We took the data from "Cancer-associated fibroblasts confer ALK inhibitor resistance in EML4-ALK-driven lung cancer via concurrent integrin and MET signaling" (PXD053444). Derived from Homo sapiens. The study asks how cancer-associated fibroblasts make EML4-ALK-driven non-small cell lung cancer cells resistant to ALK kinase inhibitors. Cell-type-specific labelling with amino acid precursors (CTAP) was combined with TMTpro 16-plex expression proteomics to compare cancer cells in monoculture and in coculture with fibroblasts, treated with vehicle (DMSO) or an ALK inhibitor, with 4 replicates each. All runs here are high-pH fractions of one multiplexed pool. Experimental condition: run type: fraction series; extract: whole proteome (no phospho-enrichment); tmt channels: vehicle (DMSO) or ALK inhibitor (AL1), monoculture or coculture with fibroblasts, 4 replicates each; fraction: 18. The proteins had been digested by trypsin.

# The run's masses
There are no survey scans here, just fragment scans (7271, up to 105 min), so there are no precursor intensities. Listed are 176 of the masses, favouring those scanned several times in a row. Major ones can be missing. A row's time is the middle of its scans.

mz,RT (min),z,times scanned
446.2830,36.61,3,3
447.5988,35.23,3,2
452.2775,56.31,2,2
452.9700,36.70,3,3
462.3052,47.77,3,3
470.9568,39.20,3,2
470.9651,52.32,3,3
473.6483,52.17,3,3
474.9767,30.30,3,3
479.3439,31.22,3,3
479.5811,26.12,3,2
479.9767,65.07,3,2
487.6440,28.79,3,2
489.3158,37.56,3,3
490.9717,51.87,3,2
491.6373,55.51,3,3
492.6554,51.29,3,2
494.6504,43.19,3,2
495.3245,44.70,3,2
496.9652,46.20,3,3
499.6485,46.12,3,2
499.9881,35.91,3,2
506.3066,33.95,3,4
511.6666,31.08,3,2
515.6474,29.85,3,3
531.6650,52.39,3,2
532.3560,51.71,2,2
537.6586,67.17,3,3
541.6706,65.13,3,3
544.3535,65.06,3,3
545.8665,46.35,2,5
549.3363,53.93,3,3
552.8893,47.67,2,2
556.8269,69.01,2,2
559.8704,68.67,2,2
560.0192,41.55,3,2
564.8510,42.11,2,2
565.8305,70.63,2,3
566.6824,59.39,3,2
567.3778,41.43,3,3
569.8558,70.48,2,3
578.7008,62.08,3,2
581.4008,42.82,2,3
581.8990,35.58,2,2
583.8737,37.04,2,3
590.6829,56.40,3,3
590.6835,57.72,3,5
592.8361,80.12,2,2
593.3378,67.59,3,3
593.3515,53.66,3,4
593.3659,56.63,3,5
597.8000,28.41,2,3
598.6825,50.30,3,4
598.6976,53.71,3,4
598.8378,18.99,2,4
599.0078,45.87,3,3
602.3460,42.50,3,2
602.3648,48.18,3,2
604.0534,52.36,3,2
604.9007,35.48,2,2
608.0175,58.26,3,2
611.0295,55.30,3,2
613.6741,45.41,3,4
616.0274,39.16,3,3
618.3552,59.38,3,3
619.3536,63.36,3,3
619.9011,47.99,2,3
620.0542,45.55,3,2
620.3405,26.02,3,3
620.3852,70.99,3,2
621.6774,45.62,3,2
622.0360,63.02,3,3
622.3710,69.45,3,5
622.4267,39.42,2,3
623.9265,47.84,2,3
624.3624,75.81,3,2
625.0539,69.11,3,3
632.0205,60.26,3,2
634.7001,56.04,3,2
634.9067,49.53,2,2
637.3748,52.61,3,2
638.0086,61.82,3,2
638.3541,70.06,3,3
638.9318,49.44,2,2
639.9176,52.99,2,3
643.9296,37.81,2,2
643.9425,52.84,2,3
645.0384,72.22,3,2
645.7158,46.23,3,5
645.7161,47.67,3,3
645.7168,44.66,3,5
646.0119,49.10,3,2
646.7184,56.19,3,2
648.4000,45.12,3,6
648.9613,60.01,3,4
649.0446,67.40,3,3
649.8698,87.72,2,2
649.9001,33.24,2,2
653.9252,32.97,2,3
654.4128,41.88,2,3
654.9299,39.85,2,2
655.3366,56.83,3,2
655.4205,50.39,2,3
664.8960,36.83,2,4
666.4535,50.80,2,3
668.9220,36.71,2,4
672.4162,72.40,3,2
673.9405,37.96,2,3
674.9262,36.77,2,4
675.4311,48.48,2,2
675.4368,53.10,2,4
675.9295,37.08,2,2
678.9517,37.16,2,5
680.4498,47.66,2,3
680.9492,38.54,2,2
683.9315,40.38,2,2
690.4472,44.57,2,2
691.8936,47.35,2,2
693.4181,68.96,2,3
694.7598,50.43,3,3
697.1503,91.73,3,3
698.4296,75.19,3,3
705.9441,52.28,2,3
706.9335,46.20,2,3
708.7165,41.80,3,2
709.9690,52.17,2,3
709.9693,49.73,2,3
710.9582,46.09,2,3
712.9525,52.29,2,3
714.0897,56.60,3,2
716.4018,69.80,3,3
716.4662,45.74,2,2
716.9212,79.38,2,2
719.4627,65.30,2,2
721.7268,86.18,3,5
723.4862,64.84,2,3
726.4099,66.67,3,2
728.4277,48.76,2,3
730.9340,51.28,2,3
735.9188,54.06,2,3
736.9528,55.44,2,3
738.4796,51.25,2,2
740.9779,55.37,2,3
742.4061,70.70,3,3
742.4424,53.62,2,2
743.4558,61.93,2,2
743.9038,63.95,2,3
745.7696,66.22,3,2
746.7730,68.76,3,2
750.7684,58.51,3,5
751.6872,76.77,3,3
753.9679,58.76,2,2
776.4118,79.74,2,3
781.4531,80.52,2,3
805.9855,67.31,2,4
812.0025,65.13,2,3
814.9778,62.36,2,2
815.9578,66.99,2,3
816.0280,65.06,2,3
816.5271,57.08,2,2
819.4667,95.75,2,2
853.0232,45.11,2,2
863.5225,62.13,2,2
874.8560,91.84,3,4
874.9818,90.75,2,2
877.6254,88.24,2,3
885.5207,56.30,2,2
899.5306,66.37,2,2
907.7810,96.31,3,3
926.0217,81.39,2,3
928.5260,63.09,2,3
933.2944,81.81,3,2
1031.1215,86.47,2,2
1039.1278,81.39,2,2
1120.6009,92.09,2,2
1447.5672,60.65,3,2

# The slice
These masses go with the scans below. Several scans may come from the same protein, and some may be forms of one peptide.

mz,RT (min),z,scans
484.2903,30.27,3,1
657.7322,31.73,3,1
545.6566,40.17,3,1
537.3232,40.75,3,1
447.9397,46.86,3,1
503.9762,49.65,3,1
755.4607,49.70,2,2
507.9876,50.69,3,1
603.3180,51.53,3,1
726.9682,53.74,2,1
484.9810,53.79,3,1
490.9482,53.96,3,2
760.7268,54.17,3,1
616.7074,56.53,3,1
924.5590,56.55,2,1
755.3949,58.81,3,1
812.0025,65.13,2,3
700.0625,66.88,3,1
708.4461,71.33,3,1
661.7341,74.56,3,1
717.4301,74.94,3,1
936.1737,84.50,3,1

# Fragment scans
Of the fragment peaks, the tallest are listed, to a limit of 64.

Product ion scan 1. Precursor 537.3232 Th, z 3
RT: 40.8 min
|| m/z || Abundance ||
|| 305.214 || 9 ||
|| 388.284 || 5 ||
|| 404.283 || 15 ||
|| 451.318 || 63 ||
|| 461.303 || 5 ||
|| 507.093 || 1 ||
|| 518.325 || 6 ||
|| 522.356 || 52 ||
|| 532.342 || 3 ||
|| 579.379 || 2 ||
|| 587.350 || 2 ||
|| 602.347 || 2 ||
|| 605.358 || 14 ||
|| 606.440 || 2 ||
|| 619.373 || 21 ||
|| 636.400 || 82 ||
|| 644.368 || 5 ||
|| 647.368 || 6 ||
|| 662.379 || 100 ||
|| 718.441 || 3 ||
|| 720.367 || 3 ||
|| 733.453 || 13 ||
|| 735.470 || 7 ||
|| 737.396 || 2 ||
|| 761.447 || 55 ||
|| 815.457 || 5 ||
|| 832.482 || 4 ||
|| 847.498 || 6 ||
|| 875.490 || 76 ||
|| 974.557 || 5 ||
Matched peaks: tag ion = 305.214, b1 = 404.283, y1 = 451.318, b2 = 461.303, b3 = 518.325, y2 = 522.356, b4-18 = 587.350, b4 = 605.358, y3-17 = 619.373, y3 = 636.400, b5-18 = 644.368, b5 = 662.379, y4-17 = 718.441, a6 = 733.453, y4 = 735.470, b6 = 761.447, y5-17 = 832.482, a7 = 847.498, b7 = 875.490, b8 = 974.557
Top candidate: (tmtpro)-VGGSGVNVNAK(tmtpro)
Est. probability: 99%
Other possibilities: n/a

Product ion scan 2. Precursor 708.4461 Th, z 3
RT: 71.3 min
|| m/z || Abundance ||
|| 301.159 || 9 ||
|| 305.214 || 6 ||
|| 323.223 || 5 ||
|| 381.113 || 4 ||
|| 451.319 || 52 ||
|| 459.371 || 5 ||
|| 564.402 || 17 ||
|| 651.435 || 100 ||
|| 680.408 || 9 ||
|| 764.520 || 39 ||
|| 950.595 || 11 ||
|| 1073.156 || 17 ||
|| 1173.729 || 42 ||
Matched peaks: tag ion = 305.214, b3^2 = 323.223, y1 = 451.319, y2 = 564.402, y3 = 651.435, b9^2 = 680.408, y4 = 764.520, y5 = 950.595, b8 = 1173.729
Top candidate: (tmtpro)-LRASILNTWISLK(tmtpro)
Est. probability: 99%
Other possibilities: n/a

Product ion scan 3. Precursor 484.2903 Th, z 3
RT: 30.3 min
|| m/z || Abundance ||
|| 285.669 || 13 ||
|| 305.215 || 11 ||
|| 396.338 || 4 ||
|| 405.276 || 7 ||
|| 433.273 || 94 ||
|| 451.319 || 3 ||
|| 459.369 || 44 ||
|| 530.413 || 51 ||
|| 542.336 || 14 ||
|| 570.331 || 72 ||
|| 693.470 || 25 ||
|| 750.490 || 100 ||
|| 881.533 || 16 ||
Matched peaks: b2^2 = 285.669, tag ion = 305.215, a1 = 405.276, b1 = 433.273, y1 = 451.319, a2 = 542.336, b2 = 570.331, y5 = 881.533
Top candidate: (tmtpro)-QHTELSK(tmtpro)
Est. probability: 30%
Other possibilities: n/a

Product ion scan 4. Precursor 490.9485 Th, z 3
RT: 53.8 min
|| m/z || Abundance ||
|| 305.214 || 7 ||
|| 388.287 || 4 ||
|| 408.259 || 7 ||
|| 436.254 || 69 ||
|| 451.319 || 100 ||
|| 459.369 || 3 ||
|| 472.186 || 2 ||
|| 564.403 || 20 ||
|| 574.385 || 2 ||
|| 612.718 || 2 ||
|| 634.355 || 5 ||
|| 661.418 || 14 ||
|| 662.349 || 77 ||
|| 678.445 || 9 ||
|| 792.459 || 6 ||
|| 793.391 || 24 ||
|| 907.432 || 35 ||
Matched peaks: tag ion = 305.214, a1 = 408.259, b1 = 436.254, y1 = 451.319, int PEMN = 472.186, y2 = 564.403, a3 = 634.355, y3-17 = 661.418, b3 = 662.349, y3 = 678.445, y4-17 = 792.459, b4 = 793.391, b5 = 907.432
Top candidate: (tmtpro)-MPEMNIK(tmtpro)
Est. probability: 99%
Other possibilities: n/a

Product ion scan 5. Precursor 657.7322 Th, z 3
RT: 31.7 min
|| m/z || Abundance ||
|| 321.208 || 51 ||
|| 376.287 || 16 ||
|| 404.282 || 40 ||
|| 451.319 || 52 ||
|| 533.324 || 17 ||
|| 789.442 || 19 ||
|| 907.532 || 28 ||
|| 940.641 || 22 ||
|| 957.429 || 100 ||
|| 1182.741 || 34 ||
Matched peaks: a1 = 376.287, b1 = 404.282, y1 = 451.319, b2 = 533.324, b5 = 789.442, y3 = 940.641, y5 = 1182.741
Top candidate: (tmtpro)-VEGAQNQGK(tmtpro)K(tmtpro)
Est. probability: 99%
Other possibilities: n/a

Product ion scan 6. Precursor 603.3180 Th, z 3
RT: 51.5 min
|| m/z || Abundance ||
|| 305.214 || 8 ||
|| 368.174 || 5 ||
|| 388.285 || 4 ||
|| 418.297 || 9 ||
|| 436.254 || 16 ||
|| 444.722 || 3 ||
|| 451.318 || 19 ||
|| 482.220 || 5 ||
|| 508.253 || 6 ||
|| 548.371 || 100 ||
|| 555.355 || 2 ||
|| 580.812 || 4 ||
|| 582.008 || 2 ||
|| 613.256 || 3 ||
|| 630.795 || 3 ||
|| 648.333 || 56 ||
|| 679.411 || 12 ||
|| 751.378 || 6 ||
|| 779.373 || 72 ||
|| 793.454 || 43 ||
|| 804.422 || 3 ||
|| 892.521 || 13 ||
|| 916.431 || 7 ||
Matched peaks: tag ion = 305.214, int MHV = 368.174, b1 = 436.254, y1 = 451.318, int MHVN = 482.220, b6^2 = 508.253, y2 = 548.371, y7^2 = 580.812, b8^2 = 630.795, b3 = 648.333, y3 = 679.411, a4 = 751.378, b4 = 779.373, y4 = 793.454, y5 = 892.521, b5 = 916.431
Top candidate: (tmtpro)-MPDMHVNMPK(tmtpro)
Est. probability: 90%
Other possibilities: n/a

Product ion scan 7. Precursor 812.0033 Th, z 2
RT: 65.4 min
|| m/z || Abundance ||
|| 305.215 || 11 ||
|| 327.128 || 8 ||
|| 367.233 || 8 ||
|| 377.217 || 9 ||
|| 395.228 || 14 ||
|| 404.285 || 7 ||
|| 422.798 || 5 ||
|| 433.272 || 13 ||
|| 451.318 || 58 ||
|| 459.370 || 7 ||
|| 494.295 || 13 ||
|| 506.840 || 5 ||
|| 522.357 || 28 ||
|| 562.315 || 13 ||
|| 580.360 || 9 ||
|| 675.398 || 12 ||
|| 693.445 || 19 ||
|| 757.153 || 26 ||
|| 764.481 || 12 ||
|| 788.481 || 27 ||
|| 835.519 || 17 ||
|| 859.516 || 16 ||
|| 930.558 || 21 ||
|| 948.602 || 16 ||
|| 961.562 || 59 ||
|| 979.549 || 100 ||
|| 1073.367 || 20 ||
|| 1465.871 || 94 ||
Matched peaks: tag ion = 305.215, b1 = 433.272, y1 = 451.318, b2 = 562.315, y2 = 580.360, b3 = 675.398, y3 = 693.445, y4 = 764.481, b4 = 788.481, y5 = 835.519, b5 = 859.516, b6 = 930.558, y6 = 948.602
Top candidate: (tmtpro)-QEILAALEK(tmtpro)
Est. probability: 99%
Other possibilities: n/a

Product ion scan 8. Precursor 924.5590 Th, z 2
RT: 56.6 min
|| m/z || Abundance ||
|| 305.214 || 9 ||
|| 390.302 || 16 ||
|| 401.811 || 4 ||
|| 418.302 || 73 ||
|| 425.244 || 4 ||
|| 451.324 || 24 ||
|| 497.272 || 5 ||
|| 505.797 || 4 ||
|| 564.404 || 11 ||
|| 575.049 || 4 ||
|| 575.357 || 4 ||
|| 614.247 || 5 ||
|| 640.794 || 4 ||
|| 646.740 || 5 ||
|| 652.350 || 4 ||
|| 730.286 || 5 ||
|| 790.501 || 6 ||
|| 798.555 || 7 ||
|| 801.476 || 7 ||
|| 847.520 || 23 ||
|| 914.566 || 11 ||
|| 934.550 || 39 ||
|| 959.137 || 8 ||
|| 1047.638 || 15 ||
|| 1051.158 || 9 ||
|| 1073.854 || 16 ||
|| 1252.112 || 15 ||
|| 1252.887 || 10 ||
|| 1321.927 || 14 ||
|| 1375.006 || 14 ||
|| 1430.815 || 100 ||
Matched peaks: tag ion = 305.214, a1 = 390.302, b1 = 418.302, y1 = 451.324, int PTGQI = 497.272, y2 = 564.404, y4 = 790.501, b5 = 801.476, y5 = 847.520, b6 = 914.566, y6 = 934.550, y7 = 1047.638, y11 = 1430.815
Top candidate: (tmtpro)-LPTGQISGPEIK(tmtpro)
Est. probability: 99%
Other possibilities: n/a

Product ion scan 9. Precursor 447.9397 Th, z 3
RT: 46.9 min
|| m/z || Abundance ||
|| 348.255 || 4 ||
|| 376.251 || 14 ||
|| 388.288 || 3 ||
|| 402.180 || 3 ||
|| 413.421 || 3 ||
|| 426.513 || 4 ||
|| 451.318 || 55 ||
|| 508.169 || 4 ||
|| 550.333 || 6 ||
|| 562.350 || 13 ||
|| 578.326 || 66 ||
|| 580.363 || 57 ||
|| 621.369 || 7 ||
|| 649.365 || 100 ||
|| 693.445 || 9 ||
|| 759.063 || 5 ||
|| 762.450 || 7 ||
Matched peaks: a1 = 348.255, b1 = 376.251, y1 = 451.318, a3 = 550.333, y2-18 = 562.350, b3 = 578.326, y2 = 580.363, a4 = 621.369, b4 = 649.365, y3 = 693.445, b5 = 762.450
Top candidate: (tmtpro)-AAMALEK(tmtpro)
Est. probability: 99%
Other possibilities: n/a

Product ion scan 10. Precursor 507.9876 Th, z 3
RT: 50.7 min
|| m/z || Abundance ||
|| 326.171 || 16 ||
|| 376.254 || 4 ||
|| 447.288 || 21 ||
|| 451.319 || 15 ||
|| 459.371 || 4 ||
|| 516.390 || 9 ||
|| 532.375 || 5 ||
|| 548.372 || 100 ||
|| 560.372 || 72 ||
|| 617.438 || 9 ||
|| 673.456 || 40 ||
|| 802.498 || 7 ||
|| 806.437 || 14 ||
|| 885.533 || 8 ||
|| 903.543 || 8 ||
Matched peaks: b1 = 376.254, b2 = 447.288, y1 = 451.319, a3 = 532.375, y2 = 548.372, b3 = 560.372, b4 = 673.456, b5 = 802.498, b6-18 = 885.533, b6 = 903.543
Top candidate: (tmtpro)-AAILETAPK(tmtpro)
Est. probability: 99%
Other possibilities: n/a

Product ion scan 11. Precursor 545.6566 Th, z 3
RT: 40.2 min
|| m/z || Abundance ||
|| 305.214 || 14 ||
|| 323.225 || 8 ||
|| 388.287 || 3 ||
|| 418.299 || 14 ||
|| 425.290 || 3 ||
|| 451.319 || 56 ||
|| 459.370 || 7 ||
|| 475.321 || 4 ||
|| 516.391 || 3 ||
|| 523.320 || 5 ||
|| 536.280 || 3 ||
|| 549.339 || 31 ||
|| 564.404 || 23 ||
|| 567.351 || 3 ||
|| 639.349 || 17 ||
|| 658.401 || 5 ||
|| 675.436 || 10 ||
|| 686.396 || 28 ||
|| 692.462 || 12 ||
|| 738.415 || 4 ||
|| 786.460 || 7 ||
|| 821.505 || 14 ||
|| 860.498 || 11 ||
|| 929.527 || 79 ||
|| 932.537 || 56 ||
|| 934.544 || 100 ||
Matched peaks: tag ion = 305.214, b1 = 418.299, y1 = 451.319, b6^2 = 536.280, b2 = 549.339, y2 = 564.404, a3 = 658.401, y3-17 = 675.436, b3 = 686.396, y3 = 692.462, y4 = 821.505, y5-17 = 932.537
Top candidate: (tmtpro)-LMHQEQLK(tmtpro)
Est. probability: 99%
Other possibilities: n/a

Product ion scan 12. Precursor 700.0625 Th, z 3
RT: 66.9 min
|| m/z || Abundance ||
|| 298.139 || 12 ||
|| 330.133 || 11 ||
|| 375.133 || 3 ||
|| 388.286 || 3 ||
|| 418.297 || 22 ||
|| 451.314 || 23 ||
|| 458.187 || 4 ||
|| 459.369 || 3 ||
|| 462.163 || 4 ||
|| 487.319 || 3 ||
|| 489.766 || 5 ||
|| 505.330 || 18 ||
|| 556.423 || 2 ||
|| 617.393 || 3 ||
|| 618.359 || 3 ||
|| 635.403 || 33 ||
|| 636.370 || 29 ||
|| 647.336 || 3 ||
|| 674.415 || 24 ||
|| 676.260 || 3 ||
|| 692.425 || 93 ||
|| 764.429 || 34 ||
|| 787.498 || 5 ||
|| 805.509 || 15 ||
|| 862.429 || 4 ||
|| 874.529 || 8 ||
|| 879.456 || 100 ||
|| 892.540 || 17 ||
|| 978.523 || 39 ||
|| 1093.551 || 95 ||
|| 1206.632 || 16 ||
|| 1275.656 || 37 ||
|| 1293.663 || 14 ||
Matched peaks: int MQD = 375.133, b1 = 418.297, int QDVD = 458.187, int SMQD = 462.163, b2-18 = 487.319, b2 = 505.330, y3-18 = 617.393, b3-18 = 618.359, y3 = 635.403, b3 = 636.370, y4-18 = 674.415, y4 = 692.425, b4 = 764.429, y5-18 = 787.498, y5 = 805.509, b5-17 = 862.429, y6-18 = 874.529, b5 = 879.456, y6 = 892.540, b6 = 978.523, b7 = 1093.551, b8 = 1206.632, b9-18 = 1275.656, b9 = 1293.663
Top candidate: (tmtpro)-ISMQDVDLSLGSPK(tmtpro)
Est. probability: 99%
Other possibilities: n/a

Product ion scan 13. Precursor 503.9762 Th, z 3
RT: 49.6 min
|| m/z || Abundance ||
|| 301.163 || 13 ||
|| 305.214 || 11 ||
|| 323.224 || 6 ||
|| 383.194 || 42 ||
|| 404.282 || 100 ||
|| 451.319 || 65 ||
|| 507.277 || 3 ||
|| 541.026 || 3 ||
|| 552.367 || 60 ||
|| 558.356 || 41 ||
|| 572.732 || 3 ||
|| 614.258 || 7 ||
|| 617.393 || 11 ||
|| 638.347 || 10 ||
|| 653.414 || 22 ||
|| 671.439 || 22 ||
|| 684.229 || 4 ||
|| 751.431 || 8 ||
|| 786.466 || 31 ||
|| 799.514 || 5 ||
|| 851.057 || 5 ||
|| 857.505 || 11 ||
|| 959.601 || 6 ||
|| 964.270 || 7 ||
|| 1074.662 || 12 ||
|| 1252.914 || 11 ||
Matched peaks: tag ion = 305.214, int PGID = 383.194, b1 = 404.282, y1 = 451.319, y2 = 552.367, b3 = 558.356, y3 = 653.414, b4 = 671.439, b5 = 786.466, b6 = 857.505
Top candidate: (tmtpro)-VPGIDATTK(tmtpro)
Est. probability: 99%
Other possibilities: n/a

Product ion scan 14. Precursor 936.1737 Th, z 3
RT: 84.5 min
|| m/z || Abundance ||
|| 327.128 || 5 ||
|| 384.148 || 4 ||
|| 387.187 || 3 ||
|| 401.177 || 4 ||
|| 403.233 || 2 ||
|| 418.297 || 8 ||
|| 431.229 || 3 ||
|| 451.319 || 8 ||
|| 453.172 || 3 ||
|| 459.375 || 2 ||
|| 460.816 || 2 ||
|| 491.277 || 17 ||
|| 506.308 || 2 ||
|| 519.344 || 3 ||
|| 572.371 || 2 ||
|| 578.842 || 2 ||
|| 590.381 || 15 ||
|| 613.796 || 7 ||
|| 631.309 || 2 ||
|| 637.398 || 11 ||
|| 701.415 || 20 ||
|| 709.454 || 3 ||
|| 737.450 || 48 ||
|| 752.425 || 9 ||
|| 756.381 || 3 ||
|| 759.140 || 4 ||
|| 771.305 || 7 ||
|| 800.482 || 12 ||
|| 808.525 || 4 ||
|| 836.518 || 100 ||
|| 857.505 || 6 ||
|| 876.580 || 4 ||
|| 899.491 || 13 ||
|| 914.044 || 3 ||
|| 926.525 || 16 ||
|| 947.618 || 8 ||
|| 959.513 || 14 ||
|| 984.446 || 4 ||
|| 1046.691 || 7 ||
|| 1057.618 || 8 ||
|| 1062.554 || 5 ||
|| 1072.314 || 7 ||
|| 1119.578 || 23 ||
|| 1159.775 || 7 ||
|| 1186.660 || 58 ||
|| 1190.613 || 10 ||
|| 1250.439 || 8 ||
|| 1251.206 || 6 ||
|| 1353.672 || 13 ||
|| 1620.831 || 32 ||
Matched peaks: int GSLE = 387.187, int PGIY = 431.229, y1 = 451.319, b2 = 491.277, y2 = 637.398, b4 = 701.415, y3 = 752.425, b5 = 800.482, b6 = 857.505, y4 = 899.491, b7-18 = 926.525, b8 = 1057.618, y5 = 1062.554, y6 = 1119.578, b9 = 1186.660, y7 = 1190.613, y8 = 1353.672, y11 = 1620.831
Top candidate: (tmtpro)-ADPIVGSLEPGIYAGYFDWK(tmtpro)
Est. probability: 99%
Other possibilities: n/a

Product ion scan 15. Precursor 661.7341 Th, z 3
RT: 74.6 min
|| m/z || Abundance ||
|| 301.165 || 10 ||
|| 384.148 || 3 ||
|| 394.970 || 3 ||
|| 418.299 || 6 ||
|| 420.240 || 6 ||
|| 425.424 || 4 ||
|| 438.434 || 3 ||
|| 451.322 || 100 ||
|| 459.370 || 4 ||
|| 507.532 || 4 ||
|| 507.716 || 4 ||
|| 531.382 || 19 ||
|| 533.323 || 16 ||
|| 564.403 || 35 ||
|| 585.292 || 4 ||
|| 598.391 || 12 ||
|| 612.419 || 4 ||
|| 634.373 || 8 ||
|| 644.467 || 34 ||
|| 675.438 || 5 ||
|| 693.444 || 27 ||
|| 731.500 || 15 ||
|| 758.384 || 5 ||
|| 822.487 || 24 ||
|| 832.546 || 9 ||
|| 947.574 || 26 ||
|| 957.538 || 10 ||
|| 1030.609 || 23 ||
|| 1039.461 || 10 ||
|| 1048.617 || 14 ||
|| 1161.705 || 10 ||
Matched peaks: b1 = 418.299, y1 = 451.322, b2 = 531.382, y2 = 564.403, b3 = 644.467, y3-18 = 675.438, y3 = 693.444, b4 = 731.500, y4 = 822.487, b5 = 832.546, b6 = 947.574, b7-18 = 1030.609, b7 = 1048.617, b8 = 1161.705
Top candidate: (tmtpro)-LILSTDTLEELK(tmtpro)
Est. probability: 99%
Other possibilities: n/a

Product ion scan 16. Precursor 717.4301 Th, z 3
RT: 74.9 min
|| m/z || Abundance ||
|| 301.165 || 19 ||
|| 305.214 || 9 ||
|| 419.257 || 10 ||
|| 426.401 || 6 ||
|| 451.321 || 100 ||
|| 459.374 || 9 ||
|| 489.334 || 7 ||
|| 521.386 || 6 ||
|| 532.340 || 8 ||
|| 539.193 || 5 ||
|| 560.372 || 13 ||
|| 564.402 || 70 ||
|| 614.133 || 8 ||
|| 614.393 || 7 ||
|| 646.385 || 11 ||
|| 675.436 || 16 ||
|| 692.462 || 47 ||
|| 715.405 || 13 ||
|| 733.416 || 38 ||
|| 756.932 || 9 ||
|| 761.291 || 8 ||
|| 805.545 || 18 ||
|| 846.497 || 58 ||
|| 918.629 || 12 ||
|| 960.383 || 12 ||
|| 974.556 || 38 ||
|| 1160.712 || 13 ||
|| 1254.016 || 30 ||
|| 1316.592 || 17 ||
Matched peaks: tag ion = 305.214, b1 = 419.257, y1 = 451.321, b2 = 532.340, y2 = 564.402, b3 = 646.385, y3-17 = 675.436, y3 = 692.462, b4-18 = 715.405, b4 = 733.416, y4 = 805.545, b5 = 846.497, y5 = 918.629, b6 = 974.556
Top candidate: (tmtpro)-NINSLQEELLQLK(tmtpro)
Est. probability: 99%
Other possibilities: n/a

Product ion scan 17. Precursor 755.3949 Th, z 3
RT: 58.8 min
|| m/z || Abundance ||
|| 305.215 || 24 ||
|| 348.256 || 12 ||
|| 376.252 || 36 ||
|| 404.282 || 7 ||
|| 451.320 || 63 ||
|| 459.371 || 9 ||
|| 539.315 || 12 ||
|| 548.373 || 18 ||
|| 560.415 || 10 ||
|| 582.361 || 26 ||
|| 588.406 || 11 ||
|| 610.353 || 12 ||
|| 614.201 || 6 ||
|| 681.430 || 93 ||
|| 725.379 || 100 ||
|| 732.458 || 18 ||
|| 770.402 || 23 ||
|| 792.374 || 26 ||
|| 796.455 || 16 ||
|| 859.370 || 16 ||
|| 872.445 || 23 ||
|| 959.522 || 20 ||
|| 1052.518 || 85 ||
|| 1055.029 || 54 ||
Matched peaks: tag ion = 305.215, a1 = 348.256, b1 = 376.252, y1 = 451.320, b2 = 539.315, y2 = 582.361, b3 = 610.353, y3 = 681.430, b4 = 725.379, y9^2 = 770.402, b10^2 = 792.374, y4 = 796.455, b5 = 872.445, y5 = 959.522
Top candidate: (tmtpro)-AYADFYRNYDVMK(tmtpro)
Est. probability: 99%
Other possibilities: n/a

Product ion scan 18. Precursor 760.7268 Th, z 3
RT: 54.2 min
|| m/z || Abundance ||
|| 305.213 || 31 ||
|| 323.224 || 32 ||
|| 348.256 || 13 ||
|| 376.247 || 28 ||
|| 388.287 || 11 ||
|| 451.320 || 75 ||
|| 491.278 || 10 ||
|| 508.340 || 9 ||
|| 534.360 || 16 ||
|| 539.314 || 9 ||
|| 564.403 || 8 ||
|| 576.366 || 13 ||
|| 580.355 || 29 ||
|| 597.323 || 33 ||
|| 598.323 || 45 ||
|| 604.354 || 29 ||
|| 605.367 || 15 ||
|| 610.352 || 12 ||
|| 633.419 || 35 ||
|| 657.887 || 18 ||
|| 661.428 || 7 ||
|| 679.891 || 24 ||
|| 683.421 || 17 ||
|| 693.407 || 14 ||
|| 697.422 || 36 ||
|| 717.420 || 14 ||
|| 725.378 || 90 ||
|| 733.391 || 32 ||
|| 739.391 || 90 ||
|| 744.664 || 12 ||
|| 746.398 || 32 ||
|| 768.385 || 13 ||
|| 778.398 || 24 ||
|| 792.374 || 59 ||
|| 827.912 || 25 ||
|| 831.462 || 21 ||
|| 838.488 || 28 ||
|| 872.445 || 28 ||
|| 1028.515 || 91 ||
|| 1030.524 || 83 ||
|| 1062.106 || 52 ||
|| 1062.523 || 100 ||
Compared with scan 17, the neutral mass is about 16.00 Da heavier. Shared peaks include that scan's b1, b2, b3, b4, b5, b10^2 and y1. Moved by the same mass, divided by the ion's charge: scan 17's y3 to 697.422, y9^2 to 778.398.
Matched peaks: tag ion = 305.213, a1 = 348.256, b1 = 376.247, y1 = 451.320, y2-64 = 534.360, b2 = 539.314, b3 = 610.352, y3 = 697.422, b4 = 725.378, prec-64^3 = 739.391, y9-64^2 = 746.398, y9^2 = 778.398, b10^2 = 792.374, b5 = 872.445
Top candidate: (tmtpro)-AYADFYRNYDVM(ox)K(tmtpro)
Est. probability: 99%
Other possibilities: n/a

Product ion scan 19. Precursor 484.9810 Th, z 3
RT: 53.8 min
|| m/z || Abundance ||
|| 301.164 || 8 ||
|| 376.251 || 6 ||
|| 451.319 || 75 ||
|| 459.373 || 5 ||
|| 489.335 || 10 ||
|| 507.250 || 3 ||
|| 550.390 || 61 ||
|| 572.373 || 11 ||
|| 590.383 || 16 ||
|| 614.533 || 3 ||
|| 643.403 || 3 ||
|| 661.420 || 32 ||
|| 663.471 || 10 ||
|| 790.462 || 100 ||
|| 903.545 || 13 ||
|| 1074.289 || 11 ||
Matched peaks: b1 = 376.251, y1 = 451.319, b2 = 489.335, y2 = 550.390, b3-18 = 572.373, b3 = 590.383, b4-18 = 643.403, b4 = 661.420, y3 = 663.471, b5 = 790.462, b6 = 903.545
Top candidate: (tmtpro)-ALTAEIVK(tmtpro)
Est. probability: 99%
Other possibilities: n/a

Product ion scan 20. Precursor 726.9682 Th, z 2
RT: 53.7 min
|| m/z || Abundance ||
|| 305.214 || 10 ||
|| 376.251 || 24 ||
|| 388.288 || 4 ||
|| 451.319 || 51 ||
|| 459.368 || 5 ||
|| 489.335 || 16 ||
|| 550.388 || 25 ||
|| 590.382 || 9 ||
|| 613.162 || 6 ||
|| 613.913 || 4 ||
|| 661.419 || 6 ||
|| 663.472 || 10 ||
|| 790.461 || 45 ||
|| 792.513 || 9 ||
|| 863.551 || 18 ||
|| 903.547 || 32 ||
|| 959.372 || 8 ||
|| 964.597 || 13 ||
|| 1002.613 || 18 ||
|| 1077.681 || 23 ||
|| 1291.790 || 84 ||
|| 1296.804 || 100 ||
Same neutral mass as scan 19, at another charge and at about the same time. Recurring here: that scan's b2, b3, b4, b5, b6, y1, y2 and y3.
Matched peaks: tag ion = 305.214, b1 = 376.251, y1 = 451.319, b2 = 489.335, y2 = 550.388, b3 = 590.382, b4 = 661.419, y3 = 663.472, b5 = 790.461, y4 = 792.513, y5 = 863.551, b6 = 903.547, y6 = 964.597, b7 = 1002.613, y7 = 1077.681
Top candidate: (tmtpro)-ALTAEIVK(tmtpro)
Est. probability: 99%
Other possibilities: n/a

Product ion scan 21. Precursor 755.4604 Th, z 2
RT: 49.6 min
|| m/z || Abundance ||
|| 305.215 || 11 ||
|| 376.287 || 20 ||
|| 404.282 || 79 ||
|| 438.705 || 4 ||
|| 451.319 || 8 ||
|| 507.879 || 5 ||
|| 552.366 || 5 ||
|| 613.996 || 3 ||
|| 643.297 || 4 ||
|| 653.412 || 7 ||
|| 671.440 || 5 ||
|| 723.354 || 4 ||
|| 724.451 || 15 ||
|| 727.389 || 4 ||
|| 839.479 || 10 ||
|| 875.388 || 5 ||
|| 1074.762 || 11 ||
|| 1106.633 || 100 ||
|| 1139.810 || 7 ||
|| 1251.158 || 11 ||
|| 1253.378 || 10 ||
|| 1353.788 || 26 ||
Same neutral mass as scan 13, in a different charge state and at about the same time. Shared peaks include that scan's b1, b4, y1, y2 and y3.
Matched peaks: tag ion = 305.215, a1 = 376.287, b1 = 404.282, y1 = 451.319, y2 = 552.366, y3 = 653.412, b4 = 671.440, y4 = 724.451, y5 = 839.479, y8 = 1106.633
Top candidate: (tmtpro)-VPGIDATTK(tmtpro)
Est. probability: 99%
Other possibilities: n/a

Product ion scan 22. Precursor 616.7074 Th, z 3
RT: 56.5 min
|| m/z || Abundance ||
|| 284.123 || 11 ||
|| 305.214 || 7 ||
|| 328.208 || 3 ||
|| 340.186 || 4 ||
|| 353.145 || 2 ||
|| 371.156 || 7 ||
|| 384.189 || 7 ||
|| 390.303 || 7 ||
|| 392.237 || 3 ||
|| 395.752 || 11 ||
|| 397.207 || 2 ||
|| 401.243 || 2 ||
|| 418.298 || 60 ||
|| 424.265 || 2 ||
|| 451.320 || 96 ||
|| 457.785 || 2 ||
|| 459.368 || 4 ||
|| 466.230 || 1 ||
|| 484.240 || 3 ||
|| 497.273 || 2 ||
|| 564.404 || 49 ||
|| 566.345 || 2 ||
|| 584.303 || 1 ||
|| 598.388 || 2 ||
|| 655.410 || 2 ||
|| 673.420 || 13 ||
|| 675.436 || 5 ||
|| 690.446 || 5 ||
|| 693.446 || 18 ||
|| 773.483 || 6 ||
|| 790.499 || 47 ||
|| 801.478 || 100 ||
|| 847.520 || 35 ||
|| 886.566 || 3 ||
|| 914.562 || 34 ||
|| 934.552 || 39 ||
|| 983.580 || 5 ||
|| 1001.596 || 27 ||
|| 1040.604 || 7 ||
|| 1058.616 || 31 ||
The same neutral mass as scan 8, in a different charge state and at about the same time. The peaks in common include scan 8's b1, b5, b6, y1, y2, y4, y5 and y6.
Matched peaks: int GPE = 284.123, tag ion = 305.214, int PEI = 340.186, int SGPE = 371.156, int PTGQ = 384.189, a1 = 390.303, y4^2 = 395.752, int GPEI = 397.207, b1 = 418.298, y5^2 = 424.265, y1 = 451.320, int PTGQI = 497.273, y2 = 564.404, int PTGQIS = 584.303, b3-18 = 598.388, b4-18 = 655.410, b4 = 673.420, y3-18 = 675.436, y3 = 693.446, a5 = 773.483, y4 = 790.499, b5 = 801.478, y5 = 847.520, a6 = 886.566, b6 = 914.562, y6 = 934.552, b7-18 = 983.580, b7 = 1001.596, b8-18 = 1040.604, b8 = 1058.616
Top candidate: (tmtpro)-LPTGQISGPEIK(tmtpro)
Est. probability: 99%
Other possibilities: n/a

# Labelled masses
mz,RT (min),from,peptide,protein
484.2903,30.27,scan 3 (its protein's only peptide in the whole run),(tmtpro)-QHTELSK(tmtpro) (only a guess),"SPZ1, if the peptide is right (rests on one peptide)"
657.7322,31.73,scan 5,(tmtpro)-VEGAQNQGK(tmtpro)K(tmtpro),RRBP1
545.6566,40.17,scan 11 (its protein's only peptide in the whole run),(tmtpro)-LMHQEQLK(tmtpro),HAAO (rests on one peptide)
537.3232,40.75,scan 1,(tmtpro)-VGGSGVNVNAK(tmtpro),AHNAK
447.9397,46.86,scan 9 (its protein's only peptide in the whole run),(tmtpro)-AAMALEK(tmtpro),FTL (rests on one peptide)
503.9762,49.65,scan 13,(tmtpro)-VPGIDATTK(tmtpro),AHNAK
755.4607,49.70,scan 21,(tmtpro)-VPGIDATTK(tmtpro),AHNAK
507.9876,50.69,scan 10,(tmtpro)-AAILETAPK(tmtpro),RRBP1
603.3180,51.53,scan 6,(tmtpro)-MPDMHVNMPK(tmtpro),AHNAK
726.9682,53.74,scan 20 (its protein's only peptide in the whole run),(tmtpro)-ALTAEIVK(tmtpro),LONP1 (rests on one peptide)
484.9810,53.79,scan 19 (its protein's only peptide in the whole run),(tmtpro)-ALTAEIVK(tmtpro),LONP1 (rests on one peptide)
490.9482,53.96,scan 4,(tmtpro)-MPEMNIK(tmtpro),AHNAK
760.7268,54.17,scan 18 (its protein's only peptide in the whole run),(tmtpro)-AYADFYRNYDVM(ox)K(tmtpro),COX6C (rests on one peptide)
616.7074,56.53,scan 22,(tmtpro)-LPTGQISGPEIK(tmtpro),AHNAK
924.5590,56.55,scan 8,(tmtpro)-LPTGQISGPEIK(tmtpro),AHNAK
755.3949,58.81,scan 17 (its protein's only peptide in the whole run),(tmtpro)-AYADFYRNYDVMK(tmtpro),COX6C (rests on one peptide)
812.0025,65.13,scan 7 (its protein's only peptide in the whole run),(tmtpro)-QEILAALEK(tmtpro),PSAP (rests on one peptide)
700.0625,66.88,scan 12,(tmtpro)-ISMQDVDLSLGSPK(tmtpro),AHNAK
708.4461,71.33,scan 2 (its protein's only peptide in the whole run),(tmtpro)-LRASILNTWISLK(tmtpro),PAICS (rests on one peptide)
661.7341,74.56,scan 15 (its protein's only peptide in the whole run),(tmtpro)-LILSTDTLEELK(tmtpro),UQCC2 (rests on one peptide)
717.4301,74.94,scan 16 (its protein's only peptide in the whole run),(tmtpro)-NINSLQEELLQLK(tmtpro),GCC2 (rests on one peptide)
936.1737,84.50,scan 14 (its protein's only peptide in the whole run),(tmtpro)-ADPIVGSLEPGIYAGYFDWK(tmtpro),EXOC2 (rests on one peptide)

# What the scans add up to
- Scans 1, 4, 6, 8, 12, 13, 21 and 22: 6 peptides of Neuroblast differentiation-associated protein AHNAK (AHNAK, Q09666). These scans cover residues 253-263, 500-513, 808-814, 3283-3292, 5347-5355 and 5513-5524 of its 5890 residues.
- Scans 5 and 10: 2 peptides of Ribosome-binding protein 1 (RRBP1, Q9P2E9). These scans cover residues 167-175 and 302-311 of its 1410 residues.